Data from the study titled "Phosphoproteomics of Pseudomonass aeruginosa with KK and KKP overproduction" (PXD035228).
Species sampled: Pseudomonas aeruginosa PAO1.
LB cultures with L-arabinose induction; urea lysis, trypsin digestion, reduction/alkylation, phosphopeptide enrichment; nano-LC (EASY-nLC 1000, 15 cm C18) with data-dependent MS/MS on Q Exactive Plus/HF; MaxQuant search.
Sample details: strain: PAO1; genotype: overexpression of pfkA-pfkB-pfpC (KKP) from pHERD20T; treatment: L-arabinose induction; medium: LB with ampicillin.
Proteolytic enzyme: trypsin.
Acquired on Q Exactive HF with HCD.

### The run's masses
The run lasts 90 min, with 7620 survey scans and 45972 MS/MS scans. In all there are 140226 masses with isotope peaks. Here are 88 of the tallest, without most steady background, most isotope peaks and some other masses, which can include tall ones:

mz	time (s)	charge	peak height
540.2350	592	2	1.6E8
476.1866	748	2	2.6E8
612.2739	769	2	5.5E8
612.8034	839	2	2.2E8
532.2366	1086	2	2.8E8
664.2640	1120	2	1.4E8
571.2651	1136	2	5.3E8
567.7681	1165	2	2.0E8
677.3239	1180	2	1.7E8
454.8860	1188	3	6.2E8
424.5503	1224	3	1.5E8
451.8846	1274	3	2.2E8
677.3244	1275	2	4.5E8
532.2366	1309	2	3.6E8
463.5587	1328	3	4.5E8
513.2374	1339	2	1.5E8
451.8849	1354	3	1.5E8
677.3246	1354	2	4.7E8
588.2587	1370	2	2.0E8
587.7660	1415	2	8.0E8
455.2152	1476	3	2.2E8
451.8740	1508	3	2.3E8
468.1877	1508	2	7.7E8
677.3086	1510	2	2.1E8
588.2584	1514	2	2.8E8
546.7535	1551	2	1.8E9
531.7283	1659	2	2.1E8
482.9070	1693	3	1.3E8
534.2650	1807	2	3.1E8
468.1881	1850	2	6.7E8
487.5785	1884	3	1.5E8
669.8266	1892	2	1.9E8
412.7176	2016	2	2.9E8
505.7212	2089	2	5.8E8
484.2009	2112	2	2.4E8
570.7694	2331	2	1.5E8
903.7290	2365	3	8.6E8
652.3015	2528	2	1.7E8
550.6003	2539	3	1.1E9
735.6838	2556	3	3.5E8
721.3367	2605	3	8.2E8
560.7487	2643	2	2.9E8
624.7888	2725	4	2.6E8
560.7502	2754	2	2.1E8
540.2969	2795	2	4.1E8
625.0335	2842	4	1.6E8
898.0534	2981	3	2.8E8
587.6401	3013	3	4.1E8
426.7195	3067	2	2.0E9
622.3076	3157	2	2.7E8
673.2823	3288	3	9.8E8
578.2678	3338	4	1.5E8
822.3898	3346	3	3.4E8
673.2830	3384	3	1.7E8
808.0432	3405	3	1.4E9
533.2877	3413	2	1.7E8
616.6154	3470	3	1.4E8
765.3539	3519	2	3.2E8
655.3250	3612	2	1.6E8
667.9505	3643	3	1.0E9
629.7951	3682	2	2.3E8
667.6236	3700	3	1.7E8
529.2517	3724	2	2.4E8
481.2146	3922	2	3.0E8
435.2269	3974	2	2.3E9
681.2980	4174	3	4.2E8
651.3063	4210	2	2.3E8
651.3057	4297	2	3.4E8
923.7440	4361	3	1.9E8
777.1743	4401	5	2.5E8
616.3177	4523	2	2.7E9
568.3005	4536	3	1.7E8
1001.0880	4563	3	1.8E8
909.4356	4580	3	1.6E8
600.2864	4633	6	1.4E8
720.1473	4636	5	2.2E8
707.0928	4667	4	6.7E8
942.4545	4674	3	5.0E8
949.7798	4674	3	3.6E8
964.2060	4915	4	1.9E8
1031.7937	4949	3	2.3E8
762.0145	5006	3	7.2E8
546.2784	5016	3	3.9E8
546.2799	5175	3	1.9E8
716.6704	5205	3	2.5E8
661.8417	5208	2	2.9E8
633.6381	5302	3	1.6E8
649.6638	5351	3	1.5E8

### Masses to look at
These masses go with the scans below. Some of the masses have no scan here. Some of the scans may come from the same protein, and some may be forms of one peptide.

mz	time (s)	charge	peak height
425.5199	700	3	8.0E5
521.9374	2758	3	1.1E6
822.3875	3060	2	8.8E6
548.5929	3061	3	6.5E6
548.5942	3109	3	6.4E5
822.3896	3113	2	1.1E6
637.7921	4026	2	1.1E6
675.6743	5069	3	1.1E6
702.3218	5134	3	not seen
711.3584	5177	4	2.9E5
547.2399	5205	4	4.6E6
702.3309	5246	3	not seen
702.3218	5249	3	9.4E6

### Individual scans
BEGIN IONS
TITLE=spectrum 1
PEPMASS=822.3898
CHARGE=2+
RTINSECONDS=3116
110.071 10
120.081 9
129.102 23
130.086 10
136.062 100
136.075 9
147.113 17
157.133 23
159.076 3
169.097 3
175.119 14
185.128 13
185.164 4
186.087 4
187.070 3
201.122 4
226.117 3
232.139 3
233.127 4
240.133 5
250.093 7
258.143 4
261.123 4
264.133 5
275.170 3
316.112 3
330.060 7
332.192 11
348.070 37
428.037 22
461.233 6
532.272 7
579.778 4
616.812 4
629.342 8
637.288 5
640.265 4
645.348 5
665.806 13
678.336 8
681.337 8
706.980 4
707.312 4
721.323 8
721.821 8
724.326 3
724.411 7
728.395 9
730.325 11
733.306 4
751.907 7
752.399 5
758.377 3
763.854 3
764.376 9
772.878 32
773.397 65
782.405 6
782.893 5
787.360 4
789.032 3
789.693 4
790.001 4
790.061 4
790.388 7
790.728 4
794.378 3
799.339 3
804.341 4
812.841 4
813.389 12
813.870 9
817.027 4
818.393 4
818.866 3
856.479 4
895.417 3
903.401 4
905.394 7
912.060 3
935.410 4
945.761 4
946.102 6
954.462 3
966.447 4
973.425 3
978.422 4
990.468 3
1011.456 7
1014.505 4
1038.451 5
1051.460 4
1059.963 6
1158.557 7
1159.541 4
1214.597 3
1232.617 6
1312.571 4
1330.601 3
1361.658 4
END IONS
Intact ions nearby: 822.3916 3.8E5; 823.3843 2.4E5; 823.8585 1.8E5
Possible peptides:
  AIEGN[Deamidated]GFKT[Phospho]LAEGQK - good
Assignments:
- 120.08: imm F
- 129.10: y1-H2O
- 130.09: y1-NH3
- 147.11: y1
- 157.13: a2
- 185.13: b2
- 258.14: y2-NH3
- 275.17: y2
- 332.19: y3
- 461.23: y4
- 532.27: y5
- 579.78: y10++
- 616.81: y12-H3PO4++
- 637.29: y11++
- 645.35: y6
- 665.81: y12++
- 681.34: y13-H3PO4++
- 721.32: y13-H2O++
- 721.82: y13-NH3++
- 728.40: y7-H3PO4
- 730.33: y13++
- 773.40: p-H3PO4++
- 813.39: p-H2O++
- 813.87: p-NH3++
- 818.39: b8
- 856.48: y8-H3PO4
- 954.46: y8
- 1158.56: y10
- 1214.60: b12-H3PO4
- 1232.62: y12-H3PO4
- 1312.57: b12
- 1330.60: y12
- 1361.66: y13-H3PO4

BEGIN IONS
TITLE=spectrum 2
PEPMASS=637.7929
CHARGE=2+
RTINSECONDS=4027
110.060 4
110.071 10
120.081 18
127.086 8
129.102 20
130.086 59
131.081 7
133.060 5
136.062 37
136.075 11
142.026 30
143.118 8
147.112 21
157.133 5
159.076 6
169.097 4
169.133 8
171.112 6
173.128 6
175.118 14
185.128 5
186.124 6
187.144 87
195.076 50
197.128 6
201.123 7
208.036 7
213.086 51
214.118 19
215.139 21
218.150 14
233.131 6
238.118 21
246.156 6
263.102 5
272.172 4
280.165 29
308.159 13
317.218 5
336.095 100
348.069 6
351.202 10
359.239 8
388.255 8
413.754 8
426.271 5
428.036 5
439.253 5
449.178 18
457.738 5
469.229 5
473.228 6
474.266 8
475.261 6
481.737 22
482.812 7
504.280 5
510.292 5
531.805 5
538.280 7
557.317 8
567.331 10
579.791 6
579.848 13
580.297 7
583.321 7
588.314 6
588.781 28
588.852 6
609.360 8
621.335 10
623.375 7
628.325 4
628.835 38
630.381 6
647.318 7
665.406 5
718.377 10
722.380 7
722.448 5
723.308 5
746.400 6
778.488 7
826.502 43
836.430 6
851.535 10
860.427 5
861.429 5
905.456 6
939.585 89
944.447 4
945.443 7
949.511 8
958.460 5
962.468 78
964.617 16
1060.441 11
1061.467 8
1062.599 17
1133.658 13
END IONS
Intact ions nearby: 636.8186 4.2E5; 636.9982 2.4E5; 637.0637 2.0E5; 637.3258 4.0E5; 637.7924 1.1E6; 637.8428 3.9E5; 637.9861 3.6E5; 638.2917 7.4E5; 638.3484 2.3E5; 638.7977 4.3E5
Possible peptides:
  TLGS[Phospho]NTFDIAR - firm
Assignments:
- 120.08: imm F
- 175.12: y1
- 187.14: a2
- 197.13: b2-H2O
- 215.14: b2
- 246.16: y2
- 359.24: y3
- 474.27: y4
- 481.74: y9-H3PO4++
- 538.28: y10-H3PO4++
- 621.34: y5
- 722.38: y6
- 836.43: y7
- 962.47: y9-H3PO4
- 1060.44: y9

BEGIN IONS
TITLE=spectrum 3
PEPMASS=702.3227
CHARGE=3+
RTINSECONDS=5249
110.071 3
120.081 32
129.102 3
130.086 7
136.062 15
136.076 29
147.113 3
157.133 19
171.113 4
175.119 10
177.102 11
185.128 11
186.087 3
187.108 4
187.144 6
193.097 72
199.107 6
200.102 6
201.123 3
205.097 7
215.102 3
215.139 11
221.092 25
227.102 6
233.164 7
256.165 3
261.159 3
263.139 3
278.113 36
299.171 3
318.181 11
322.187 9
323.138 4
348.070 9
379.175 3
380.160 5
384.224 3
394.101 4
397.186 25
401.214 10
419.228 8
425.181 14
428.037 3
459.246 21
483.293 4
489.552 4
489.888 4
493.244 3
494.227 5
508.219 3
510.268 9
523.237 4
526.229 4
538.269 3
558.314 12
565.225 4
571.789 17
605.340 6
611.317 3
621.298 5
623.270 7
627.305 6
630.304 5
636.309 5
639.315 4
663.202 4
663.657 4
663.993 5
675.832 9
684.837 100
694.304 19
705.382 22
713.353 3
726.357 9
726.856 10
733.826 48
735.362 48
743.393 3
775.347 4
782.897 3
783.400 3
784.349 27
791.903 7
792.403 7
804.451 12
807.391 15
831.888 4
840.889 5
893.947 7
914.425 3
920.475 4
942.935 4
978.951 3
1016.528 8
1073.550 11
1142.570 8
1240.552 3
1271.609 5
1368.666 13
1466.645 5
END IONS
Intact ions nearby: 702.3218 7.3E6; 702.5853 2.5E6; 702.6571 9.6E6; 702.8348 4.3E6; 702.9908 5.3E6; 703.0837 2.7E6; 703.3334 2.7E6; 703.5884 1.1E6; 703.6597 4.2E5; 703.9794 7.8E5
Possible peptides:
  GYGFITPES[Phospho]GPDVFVHFR - firm
Assignments:
- 110.07: imm H
- 120.08: imm F
- 136.08: imm Y
- 171.11: internal-TP-CO
- 175.12: y1
- 177.10: internal-GF-CO
- 187.11: internal-DV-CO
- 187.14: internal-IT-CO
- 193.10: a2
- 199.11: internal-TP
- 205.10: internal-GF
- 215.10: internal-DV
- 215.14: internal-IT
- 221.09: b2
- 227.10: internal-PE
- 233.16: internal-FI-CO
- 261.16: internal-FI
- 278.11: b3
- 318.18: internal-GFI
- 322.19: y2
- 394.10: internal-PES[Phospho]
- 397.19: a4
- 419.23: internal-GFIT
- 425.18: b4
- 459.25: y3
- 510.27: a5
- 538.27: b5
- 558.31: y4
- 571.79: y10-H3PO4++
- 611.32: a6
- 621.30: b6-H2O
- 636.31: y11-H3PO4++
- 639.32: b6
- 663.20: internal-PES[Phospho]GPD
- 684.84: y12-H3PO4++
- 705.38: y5
- 733.83: y12++
- 735.36: y13-H3PO4++
- 775.35: y13-H2O++
- 784.35: y13++
- 791.90: y14-H3PO4++
- 792.40: y14-H3PO4++ iso1
- 804.45: y6
- 831.89: y14-H2O++
- 840.89: y14++
- 893.95: y16-H3PO4++
- 914.43: y15++
- 942.94: y16++
- 1016.53: y8
- 1073.55: y9
- 1142.57: y10-H3PO4
- 1240.55: y10
- 1271.61: y11-H3PO4
- 1368.67: y12-H3PO4
- 1466.65: y12

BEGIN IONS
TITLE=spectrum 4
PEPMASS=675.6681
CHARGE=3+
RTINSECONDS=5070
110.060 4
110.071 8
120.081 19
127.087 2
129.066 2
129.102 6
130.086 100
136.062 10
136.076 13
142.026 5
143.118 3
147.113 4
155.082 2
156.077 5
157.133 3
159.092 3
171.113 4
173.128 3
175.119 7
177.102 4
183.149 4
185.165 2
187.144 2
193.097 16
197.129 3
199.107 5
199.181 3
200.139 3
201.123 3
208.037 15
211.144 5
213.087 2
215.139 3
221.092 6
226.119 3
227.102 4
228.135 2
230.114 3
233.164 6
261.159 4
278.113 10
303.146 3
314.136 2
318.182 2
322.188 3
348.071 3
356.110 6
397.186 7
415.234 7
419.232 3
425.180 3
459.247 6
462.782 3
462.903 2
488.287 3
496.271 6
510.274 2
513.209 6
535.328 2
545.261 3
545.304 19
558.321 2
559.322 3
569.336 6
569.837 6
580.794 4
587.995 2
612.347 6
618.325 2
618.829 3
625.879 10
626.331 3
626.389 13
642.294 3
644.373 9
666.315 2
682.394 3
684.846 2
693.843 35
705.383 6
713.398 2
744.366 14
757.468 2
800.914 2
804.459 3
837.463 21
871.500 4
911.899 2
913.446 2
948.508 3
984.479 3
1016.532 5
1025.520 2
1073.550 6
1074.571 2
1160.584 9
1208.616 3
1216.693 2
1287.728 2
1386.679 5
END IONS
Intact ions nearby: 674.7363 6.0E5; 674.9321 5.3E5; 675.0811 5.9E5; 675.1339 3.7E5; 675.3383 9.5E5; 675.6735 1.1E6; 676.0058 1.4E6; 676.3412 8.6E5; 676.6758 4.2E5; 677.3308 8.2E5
Relative to scan 3, this peptide measures about 79.96 Da lighter. Shared peaks include scan 3's y1, y2, y3, y4, y5, y6, y8 and y9. Shifted by that mass, divided by the ion's charge: that scan's y10 to 1160.58, y12 to 1386.68, y12++ to 693.84, y13++ to 744.37, y14++ to 800.91.
Possible peptides:
  GYGFITPESGPDVFVHFR - firm
Assignments:
- 110.07: imm H
- 120.08: imm F
- 136.08: imm Y
- 175.12: y1
- 193.10: a2
- 221.09: b2
- 278.11: b3
- 314.14: internal-PES
- 318.18: internal-GFI
- 322.19: y2
- 397.19: a4
- 419.23: internal-GFIT
- 425.18: b4
- 459.25: y3
- 558.32: y4
- 580.79: y10++
- 693.84: y12++
- 705.38: y5
- 744.37: y13++
- 800.91: y14++
- 804.46: y6
- 984.48: y17++
- 1016.53: y8
- 1073.55: y9
- 1160.58: y10
- 1386.68: y12

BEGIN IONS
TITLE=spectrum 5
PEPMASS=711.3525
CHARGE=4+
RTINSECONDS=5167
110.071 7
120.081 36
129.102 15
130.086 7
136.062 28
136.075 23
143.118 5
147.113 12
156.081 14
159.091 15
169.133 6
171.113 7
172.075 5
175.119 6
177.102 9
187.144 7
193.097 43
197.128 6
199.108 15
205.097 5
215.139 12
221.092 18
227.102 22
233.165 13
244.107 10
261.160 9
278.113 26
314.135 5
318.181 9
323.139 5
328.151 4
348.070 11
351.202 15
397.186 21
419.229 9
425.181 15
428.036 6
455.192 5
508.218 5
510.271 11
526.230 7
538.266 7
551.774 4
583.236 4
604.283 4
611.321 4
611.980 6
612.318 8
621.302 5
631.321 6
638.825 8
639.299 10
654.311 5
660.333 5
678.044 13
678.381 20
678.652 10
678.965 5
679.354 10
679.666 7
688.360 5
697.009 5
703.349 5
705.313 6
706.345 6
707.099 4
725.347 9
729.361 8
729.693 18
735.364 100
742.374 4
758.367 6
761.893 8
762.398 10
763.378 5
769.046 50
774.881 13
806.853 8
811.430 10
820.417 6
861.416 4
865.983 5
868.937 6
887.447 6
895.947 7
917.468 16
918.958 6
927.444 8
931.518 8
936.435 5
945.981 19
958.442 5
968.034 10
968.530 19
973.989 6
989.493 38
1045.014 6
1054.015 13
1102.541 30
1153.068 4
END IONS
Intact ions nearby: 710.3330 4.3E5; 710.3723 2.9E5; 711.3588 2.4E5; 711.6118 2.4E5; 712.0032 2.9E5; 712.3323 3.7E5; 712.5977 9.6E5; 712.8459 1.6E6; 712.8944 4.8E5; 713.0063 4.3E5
Relative to scan 4, this peptide measures about 817.40 Da heavier. Shared peaks include that scan's b2, b3 and b4. Moved by the same mass, divided by the ion's charge: that scan's y10++ to 989.49 (y18++ here), y12++ to 1102.54 (y20++ here), y13++ to 1153.07 (y21++ here).
Possible peptides:
  GYGFITPESGPDVFVHFRAIEGN[Deamidated]GFK - good
Assignments:
- 110.07: imm H
- 120.08: imm F
- 129.10: y1-H2O
- 130.09: y1-NH3
- 136.08: imm Y
- 147.11: y1
- 171.11: internal-TP-CO
- 177.10: internal-GF-CO
- 187.14: internal-IT-CO
- 193.10: a2
- 197.13: internal-IT-H2O
- 199.11: internal-TP
- 205.10: internal-GF
- 215.14: internal-IT
- 221.09: b2
- 227.10: internal-PE
- 233.17: internal-FI-CO
- 261.16: internal-FI
- 278.11: b3
- 314.14: internal-PES
- 318.18: internal-GFI
- 328.15: internal-TPE
- 351.20: y3
- 397.19: a4
- 419.23: internal-GFIT
- 425.18: b4
- 510.27: a5
- 538.27: b5
- 583.24: internal-PESGPD
- 611.98: y16+++
- 612.32: y16+++ iso1
- 621.30: b6-H2O
- 638.83: y11++
- 679.35: y12-H2O++
- 688.36: y12++
- 707.10: p-NH3++++
- 735.36: y20+++
- 761.89: y13++
- 762.40: y13++ iso1
- 769.05: y21+++
- 811.43: y14++
- 868.94: y15++
- 917.47: y16++
- 945.98: y17++
- 989.49: y18++
- 1045.01: y19-H2O++
- 1054.02: y19++
- 1102.54: y20++
- 1153.07: y21++

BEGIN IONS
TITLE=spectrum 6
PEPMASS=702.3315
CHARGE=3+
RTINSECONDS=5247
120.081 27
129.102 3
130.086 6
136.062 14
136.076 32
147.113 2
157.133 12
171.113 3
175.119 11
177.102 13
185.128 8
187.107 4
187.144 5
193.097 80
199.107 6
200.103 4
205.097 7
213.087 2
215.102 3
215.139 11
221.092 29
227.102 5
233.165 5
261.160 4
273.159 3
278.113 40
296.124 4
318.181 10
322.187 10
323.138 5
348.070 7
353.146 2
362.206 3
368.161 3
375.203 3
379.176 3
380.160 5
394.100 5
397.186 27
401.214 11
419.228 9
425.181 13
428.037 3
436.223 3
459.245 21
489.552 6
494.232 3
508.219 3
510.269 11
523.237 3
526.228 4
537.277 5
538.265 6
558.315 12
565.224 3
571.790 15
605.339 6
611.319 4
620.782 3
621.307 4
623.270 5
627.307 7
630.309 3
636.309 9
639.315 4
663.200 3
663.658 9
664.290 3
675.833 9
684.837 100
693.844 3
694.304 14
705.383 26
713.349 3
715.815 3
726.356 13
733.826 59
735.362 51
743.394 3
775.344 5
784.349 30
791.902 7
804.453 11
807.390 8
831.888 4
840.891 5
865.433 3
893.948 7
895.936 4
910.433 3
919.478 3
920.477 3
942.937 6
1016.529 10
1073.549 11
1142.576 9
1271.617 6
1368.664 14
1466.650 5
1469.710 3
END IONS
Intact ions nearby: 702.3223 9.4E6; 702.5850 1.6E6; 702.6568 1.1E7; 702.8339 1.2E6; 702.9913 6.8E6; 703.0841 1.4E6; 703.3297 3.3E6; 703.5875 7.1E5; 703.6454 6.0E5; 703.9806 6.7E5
Same precursor as scan 3 and at about the same time. The peaks in common include scan 3's y6, y8, y9, y12, y12++, y13++, y14++ and y16++.
Possible peptides:
  GYGFITPES[Phospho]GPDVFVHFR - good
Assignments:
- 120.08: imm F
- 136.08: imm Y
- 171.11: internal-TP-CO
- 175.12: y1
- 177.10: internal-GF-CO
- 187.11: internal-DV-CO
- 187.14: internal-IT-CO
- 193.10: a2
- 199.11: internal-TP
- 205.10: internal-GF
- 213.09: internal-PD
- 215.10: internal-DV
- 215.14: internal-IT
- 221.09: b2
- 227.10: internal-PE
- 233.17: internal-FI-CO
- 261.16: internal-FI
- 278.11: b3
- 318.18: internal-GFI
- 322.19: y2
- 362.21: internal-FIT
- 368.16: internal-YGF
- 394.10: internal-PES[Phospho]
- 397.19: a4
- 419.23: internal-GFIT
- 425.18: b4
- 459.25: y3
- 510.27: a5
- 537.28: y9++
- 538.27: b5
- 558.32: y4
- 571.79: y10-H3PO4++
- 611.32: a6
- 620.78: y10++
- 621.31: b6-H2O
- 636.31: y11-H3PO4++
- 639.32: b6
- 663.20: internal-PES[Phospho]GPD
- 684.84: y12-H3PO4++
- 705.38: y5
- 733.83: y12++
- 735.36: y13-H3PO4++
- 775.34: y13-H2O++
- 784.35: y13++
- 791.90: y14-H3PO4++
- 804.45: y6
- 831.89: y14-H2O++
- 840.89: y14++
- 865.43: y15-H3PO4++
- 893.95: y16-H3PO4++
- 919.48: y7
- 942.94: y16++
- 1016.53: y8
- 1073.55: y9
- 1142.58: y10-H3PO4
- 1271.62: y11-H3PO4
- 1368.66: y12-H3PO4
- 1466.65: y12
- 1469.71: y13-H3PO4

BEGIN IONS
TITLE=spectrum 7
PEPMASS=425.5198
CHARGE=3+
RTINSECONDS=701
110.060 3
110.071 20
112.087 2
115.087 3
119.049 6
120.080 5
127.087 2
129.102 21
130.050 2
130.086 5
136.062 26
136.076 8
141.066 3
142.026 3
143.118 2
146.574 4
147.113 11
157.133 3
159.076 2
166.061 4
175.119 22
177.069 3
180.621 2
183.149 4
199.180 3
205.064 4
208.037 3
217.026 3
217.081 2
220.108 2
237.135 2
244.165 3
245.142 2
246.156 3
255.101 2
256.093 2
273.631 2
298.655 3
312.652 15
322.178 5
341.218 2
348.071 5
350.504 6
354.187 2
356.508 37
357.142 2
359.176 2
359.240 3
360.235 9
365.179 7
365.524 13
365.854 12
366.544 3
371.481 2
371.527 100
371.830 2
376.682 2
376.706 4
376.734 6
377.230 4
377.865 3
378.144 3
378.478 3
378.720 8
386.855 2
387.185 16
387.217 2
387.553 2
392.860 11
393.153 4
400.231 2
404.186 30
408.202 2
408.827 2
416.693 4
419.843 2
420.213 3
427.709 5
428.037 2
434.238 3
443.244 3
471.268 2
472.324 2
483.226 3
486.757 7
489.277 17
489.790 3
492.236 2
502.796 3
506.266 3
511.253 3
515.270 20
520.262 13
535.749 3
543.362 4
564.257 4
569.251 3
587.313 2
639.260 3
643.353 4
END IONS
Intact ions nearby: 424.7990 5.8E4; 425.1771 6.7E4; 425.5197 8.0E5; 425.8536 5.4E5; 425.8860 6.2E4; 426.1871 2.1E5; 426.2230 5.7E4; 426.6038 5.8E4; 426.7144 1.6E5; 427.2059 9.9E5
Possible peptides: unknown

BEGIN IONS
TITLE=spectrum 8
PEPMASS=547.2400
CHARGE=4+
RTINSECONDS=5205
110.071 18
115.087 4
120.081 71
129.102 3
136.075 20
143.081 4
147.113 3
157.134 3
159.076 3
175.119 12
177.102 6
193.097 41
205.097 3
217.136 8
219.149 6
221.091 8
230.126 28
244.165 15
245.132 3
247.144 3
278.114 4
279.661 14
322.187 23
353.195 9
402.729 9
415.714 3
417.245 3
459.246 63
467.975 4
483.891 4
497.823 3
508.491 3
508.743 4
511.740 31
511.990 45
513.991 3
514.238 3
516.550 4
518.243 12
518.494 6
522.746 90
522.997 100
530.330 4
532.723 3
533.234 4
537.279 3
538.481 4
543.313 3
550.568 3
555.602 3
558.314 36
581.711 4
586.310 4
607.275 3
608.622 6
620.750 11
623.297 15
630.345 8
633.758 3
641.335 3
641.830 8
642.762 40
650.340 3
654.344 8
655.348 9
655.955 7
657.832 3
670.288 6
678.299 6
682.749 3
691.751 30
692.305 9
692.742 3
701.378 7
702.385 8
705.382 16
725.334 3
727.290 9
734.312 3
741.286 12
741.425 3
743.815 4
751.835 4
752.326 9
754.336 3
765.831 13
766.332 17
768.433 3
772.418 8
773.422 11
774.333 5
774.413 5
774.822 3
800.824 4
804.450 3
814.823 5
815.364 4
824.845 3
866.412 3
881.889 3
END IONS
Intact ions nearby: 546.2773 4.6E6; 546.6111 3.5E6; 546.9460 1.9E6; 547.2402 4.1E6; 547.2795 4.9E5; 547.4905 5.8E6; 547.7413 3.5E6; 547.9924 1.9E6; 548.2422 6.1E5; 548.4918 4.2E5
Possible peptides:
  GYGFIT[Phospho]PES[Phospho]GPDVFVHFR via the M+1 peak - firm
Assignments:
- 110.07: imm H
- 120.08: imm F
- 136.08: imm Y
- 175.12: y1
- 193.10: a2
- 221.09: b2
- 230.13: y3++
- 278.11: b3
- 279.66: y4++
- 322.19: y2
- 353.20: y5++
- 402.73: y6++
- 459.25: y3
- 537.28: y9++
- 558.31: y4
- 705.38: y5
- 804.45: y6

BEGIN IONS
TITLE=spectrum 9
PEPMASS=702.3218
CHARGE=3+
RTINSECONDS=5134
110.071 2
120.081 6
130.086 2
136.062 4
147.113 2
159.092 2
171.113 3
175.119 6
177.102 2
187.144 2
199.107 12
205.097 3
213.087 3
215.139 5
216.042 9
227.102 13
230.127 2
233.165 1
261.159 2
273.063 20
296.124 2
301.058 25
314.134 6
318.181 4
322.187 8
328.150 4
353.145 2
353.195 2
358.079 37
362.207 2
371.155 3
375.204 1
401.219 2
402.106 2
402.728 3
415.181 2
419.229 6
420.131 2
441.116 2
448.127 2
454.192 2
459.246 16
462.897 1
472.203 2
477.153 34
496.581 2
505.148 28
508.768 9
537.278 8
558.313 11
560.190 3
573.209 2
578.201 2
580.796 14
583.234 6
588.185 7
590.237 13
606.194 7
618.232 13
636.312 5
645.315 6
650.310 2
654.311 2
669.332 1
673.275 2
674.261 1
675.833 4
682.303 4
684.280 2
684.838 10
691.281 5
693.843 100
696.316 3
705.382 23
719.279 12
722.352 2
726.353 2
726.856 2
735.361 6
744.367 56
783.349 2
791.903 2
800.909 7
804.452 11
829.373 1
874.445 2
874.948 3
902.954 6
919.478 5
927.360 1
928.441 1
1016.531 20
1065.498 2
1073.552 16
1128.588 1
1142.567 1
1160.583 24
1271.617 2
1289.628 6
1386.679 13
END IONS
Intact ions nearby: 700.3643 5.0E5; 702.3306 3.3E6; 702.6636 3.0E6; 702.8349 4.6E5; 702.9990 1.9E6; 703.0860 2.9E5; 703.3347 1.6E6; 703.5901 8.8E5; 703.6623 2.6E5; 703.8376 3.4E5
Same precursor as scan 3, but 2 min earlier. A modification may sit on another residue here, which would move the fragments between the two sites. Shared peaks include that scan's y1, y2, y3, y4, y5, y6, y8 and y9.
Possible peptides:
  GY[Phospho]GFITPESGPDVFVHFR - firm
Assignments:
- 110.07: imm H
- 120.08: imm F
- 171.11: internal-TP-CO
- 175.12: y1
- 177.10: internal-GF-CO
- 187.14: internal-IT-CO
- 199.11: internal-TP
- 205.10: internal-GF
- 213.09: internal-PD
- 215.14: internal-IT
- 216.04: imm Y(ph)
- 227.10: internal-PE
- 230.13: y3++
- 233.17: internal-FI-CO
- 261.16: internal-FI
- 273.06: a2
- 296.12: internal-PES-H2O
- 301.06: b2
- 314.13: internal-PES
- 318.18: internal-GFI
- 322.19: y2
- 328.15: internal-TPE
- 353.20: y5++
- 358.08: b3
- 362.21: internal-FIT
- 371.16: internal-PESG
- 402.73: y6++
- 415.18: internal-TPES
- 419.23: internal-GFIT
- 448.13: internal-Y[Phospho]GF
- 459.25: y3
- 477.15: a4
- 505.15: b4
- 508.77: y8++
- 537.28: y9++
- 558.31: y4
- 580.80: y10++
- 583.23: internal-PESGPD
- 590.24: a5
- 618.23: b5
- 636.31: y11-H2O++
- 645.32: y11++
- 684.84: y12-H2O++
- 691.28: a6
- 693.84: y12++
- 696.32: p-H2O+++
- 705.38: y5
- 719.28: b6
- 735.36: y13-H2O++
- 744.37: y13++
- 791.90: y14-H2O++
- 800.91: y14++
- 804.45: y6
- 874.45: y15++
- 874.95: y15++ iso1
- 902.95: y16++
- 919.48: y7
- 927.36: b8-H2O
- 1016.53: y8
- 1073.55: y9
- 1142.57: y10-H2O
- 1160.58: y10
- 1271.62: y11-H2O
- 1289.63: y11
- 1386.68: y12

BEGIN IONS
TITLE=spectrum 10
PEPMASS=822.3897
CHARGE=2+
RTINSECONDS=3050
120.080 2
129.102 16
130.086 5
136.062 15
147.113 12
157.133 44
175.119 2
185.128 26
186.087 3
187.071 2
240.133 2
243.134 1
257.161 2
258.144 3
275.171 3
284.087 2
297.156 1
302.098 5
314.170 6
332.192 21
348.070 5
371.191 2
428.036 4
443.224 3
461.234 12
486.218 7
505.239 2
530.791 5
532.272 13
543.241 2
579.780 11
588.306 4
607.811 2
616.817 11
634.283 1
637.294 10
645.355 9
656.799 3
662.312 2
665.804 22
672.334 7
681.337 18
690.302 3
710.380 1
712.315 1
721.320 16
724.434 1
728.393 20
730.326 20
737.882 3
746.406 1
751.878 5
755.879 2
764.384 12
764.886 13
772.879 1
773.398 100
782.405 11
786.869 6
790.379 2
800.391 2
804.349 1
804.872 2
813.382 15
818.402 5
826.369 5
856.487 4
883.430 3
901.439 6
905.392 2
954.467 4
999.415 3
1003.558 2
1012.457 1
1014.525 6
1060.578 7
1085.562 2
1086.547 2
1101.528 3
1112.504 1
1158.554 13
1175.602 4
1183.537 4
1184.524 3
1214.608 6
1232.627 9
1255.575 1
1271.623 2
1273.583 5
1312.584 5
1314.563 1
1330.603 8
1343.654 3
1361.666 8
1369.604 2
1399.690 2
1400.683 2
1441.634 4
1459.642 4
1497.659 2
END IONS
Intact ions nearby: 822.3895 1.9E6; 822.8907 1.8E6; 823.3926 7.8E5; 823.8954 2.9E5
The same precursor as scan 1. Shared peaks include that scan's y6, y8, y10, y10++, y11++, y12, y12++ and y13++.
Possible peptides:
  AIEGN[Deamidated]GFKT[Phospho]LAEGQK - good
Assignments:
- 120.08: imm F
- 129.10: y1-H2O
- 130.09: y1-NH3
- 147.11: y1
- 157.13: a2
- 185.13: b2
- 186.09: internal-GQ
- 187.07: internal-EG
- 243.13: internal-IE
- 257.16: y2-H2O
- 258.14: y2-NH3
- 275.17: y2
- 284.09: internal-EGN[Deamidated]-H2O
- 302.10: internal-EGN[Deamidated]
- 314.17: b3
- 332.19: y3
- 371.19: b4
- 443.22: y4-H2O
- 461.23: y4
- 486.22: b5
- 530.79: y10-H3PO4++
- 532.27: y5
- 543.24: b6
- 579.78: y10++
- 588.31: y11-H3PO4++
- 607.81: b12-H3PO4++
- 616.82: y12-H3PO4++
- 637.29: y11++
- 645.36: y6
- 656.80: b12++
- 662.31: a7
- 665.80: y12++
- 681.34: y13-H3PO4++
- 690.30: b7
- 721.32: y13-H2O++
- 728.39: y7-H3PO4
- 730.33: y13++
- 737.88: y14-H3PO4++
- 773.40: p-H3PO4++
- 786.87: y14++
- 800.39: b8-H2O
- 813.38: p-H2O++
- 818.40: b8
- 826.37: y7
- 856.49: y8-H3PO4
- 901.44: b9-H3PO4
- 954.47: y8
- 999.42: b9
- 1003.56: y9-H3PO4
- 1014.53: b10-H3PO4
- 1060.58: y10-H3PO4
- 1085.56: b11-H3PO4
- 1101.53: y9
- 1112.50: b10
- 1158.55: y10
- 1175.60: y11-H3PO4
- 1183.54: b11
- 1214.61: b12-H3PO4
- 1232.63: y12-H3PO4
- 1255.58: y11-H2O
- 1271.62: b13-H3PO4
- 1273.58: y11
- 1312.58: b12
- 1330.60: y12
- 1361.67: y13-H3PO4
- 1369.60: b13
- 1399.69: b14-H3PO4
- 1400.68: b14-H3PO4 iso1
- 1441.63: y13-H2O
- 1459.64: y13
- 1497.66: b14

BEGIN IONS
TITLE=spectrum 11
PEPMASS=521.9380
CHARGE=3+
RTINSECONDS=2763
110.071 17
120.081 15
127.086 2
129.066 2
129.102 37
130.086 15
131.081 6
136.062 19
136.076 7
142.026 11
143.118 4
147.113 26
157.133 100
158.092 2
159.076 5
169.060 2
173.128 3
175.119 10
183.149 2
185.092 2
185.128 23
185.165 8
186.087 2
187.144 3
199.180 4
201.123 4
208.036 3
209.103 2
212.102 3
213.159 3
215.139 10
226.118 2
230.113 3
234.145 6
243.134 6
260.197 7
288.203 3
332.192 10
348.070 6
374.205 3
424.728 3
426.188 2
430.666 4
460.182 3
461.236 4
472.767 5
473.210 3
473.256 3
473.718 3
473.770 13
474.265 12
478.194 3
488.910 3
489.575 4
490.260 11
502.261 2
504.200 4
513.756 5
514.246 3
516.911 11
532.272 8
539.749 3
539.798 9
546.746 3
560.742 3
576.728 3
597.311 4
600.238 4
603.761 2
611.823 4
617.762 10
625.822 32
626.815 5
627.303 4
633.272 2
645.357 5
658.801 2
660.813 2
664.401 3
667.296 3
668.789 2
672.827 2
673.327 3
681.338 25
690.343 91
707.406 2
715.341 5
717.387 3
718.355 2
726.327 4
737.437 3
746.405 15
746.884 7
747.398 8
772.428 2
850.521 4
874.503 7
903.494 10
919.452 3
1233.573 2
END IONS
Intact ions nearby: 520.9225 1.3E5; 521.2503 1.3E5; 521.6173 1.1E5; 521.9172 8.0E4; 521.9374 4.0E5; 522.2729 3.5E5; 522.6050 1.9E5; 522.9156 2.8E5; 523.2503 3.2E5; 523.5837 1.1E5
Against scan 10, this peptide measures about 79.97 Da lighter. Shared peaks include scan 10's b2, y1, y3, y4, y5 and y6. Shifted by that mass, divided by the ion's charge: that scan's b9 to 919.45, y7 to 746.41, y8 to 874.50, y10++ to 539.80, y11++ to 597.31.
Possible peptides:
  AIEGN[Deamidated]GFKTLAEGQK - firm
Assignments:
- 120.08: imm F
- 129.10: y1-H2O
- 130.09: y1-NH3
- 147.11: y1
- 157.13: a2
- 158.09: internal-GQ-CO
- 185.13: b2
- 186.09: internal-GQ
- 187.14: internal-TL-CO
- 215.14: internal-TL
- 243.13: internal-IE
- 332.19: y3
- 461.24: y4
- 532.27: y5
- 539.80: y10++
- 597.31: y11++
- 625.82: y12++
- 645.36: y6
- 681.34: y13-H2O++
- 690.34: y13++
- 746.41: y7
- 746.88: y14++
- 874.50: y8
- 919.45: b9

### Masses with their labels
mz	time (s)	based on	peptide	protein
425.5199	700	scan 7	not assigned	-
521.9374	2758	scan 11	AIEGN[Deamidated]GFKTLAEGQK	Probable cold-shock protein (Q9I662)
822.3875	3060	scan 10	AIEGN[Deamidated]GFKT[Phospho]LAEGQK	Probable cold-shock protein (Q9I662)
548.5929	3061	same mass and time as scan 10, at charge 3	AIEGN[Deamidated]GFKT[Phospho]LAEGQK	Probable cold-shock protein (Q9I662)
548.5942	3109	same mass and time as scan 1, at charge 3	AIEGN[Deamidated]GFKT[Phospho]LAEGQK	Probable cold-shock protein (Q9I662)
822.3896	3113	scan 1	AIEGN[Deamidated]GFKT[Phospho]LAEGQK	Probable cold-shock protein (Q9I662)
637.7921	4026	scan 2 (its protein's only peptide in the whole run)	TLGS[Phospho]NTFDIAR	YjiS-like domain-containing protein (Q9HTC1) (rests on one peptide)
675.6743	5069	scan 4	GYGFITPESGPDVFVHFR	Probable cold-shock protein (Q9I662)
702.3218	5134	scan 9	GY[Phospho]GFITPESGPDVFVHFR	Probable cold-shock protein (Q9I662)
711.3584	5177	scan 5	GYGFITPESGPDVFVHFRAIEGN[Deamidated]GFK	Probable cold-shock protein (Q9I662)
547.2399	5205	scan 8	GYGFIT[Phospho]PES[Phospho]GPDVFVHFR via the M+1 peak	Probable cold-shock protein (Q9I662)
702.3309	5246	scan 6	GYGFITPES[Phospho]GPDVFVHFR	Probable cold-shock protein (Q9I662)
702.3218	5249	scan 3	GYGFITPES[Phospho]GPDVFVHFR	Probable cold-shock protein (Q9I662)

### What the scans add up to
- Scans 1, 3, 4, 5, 6, 8, 9, 10 and 11: 3 peptides of Probable cold-shock protein (PA0456, Q9I662). These scans cover residues 16-48 of its 69 residues.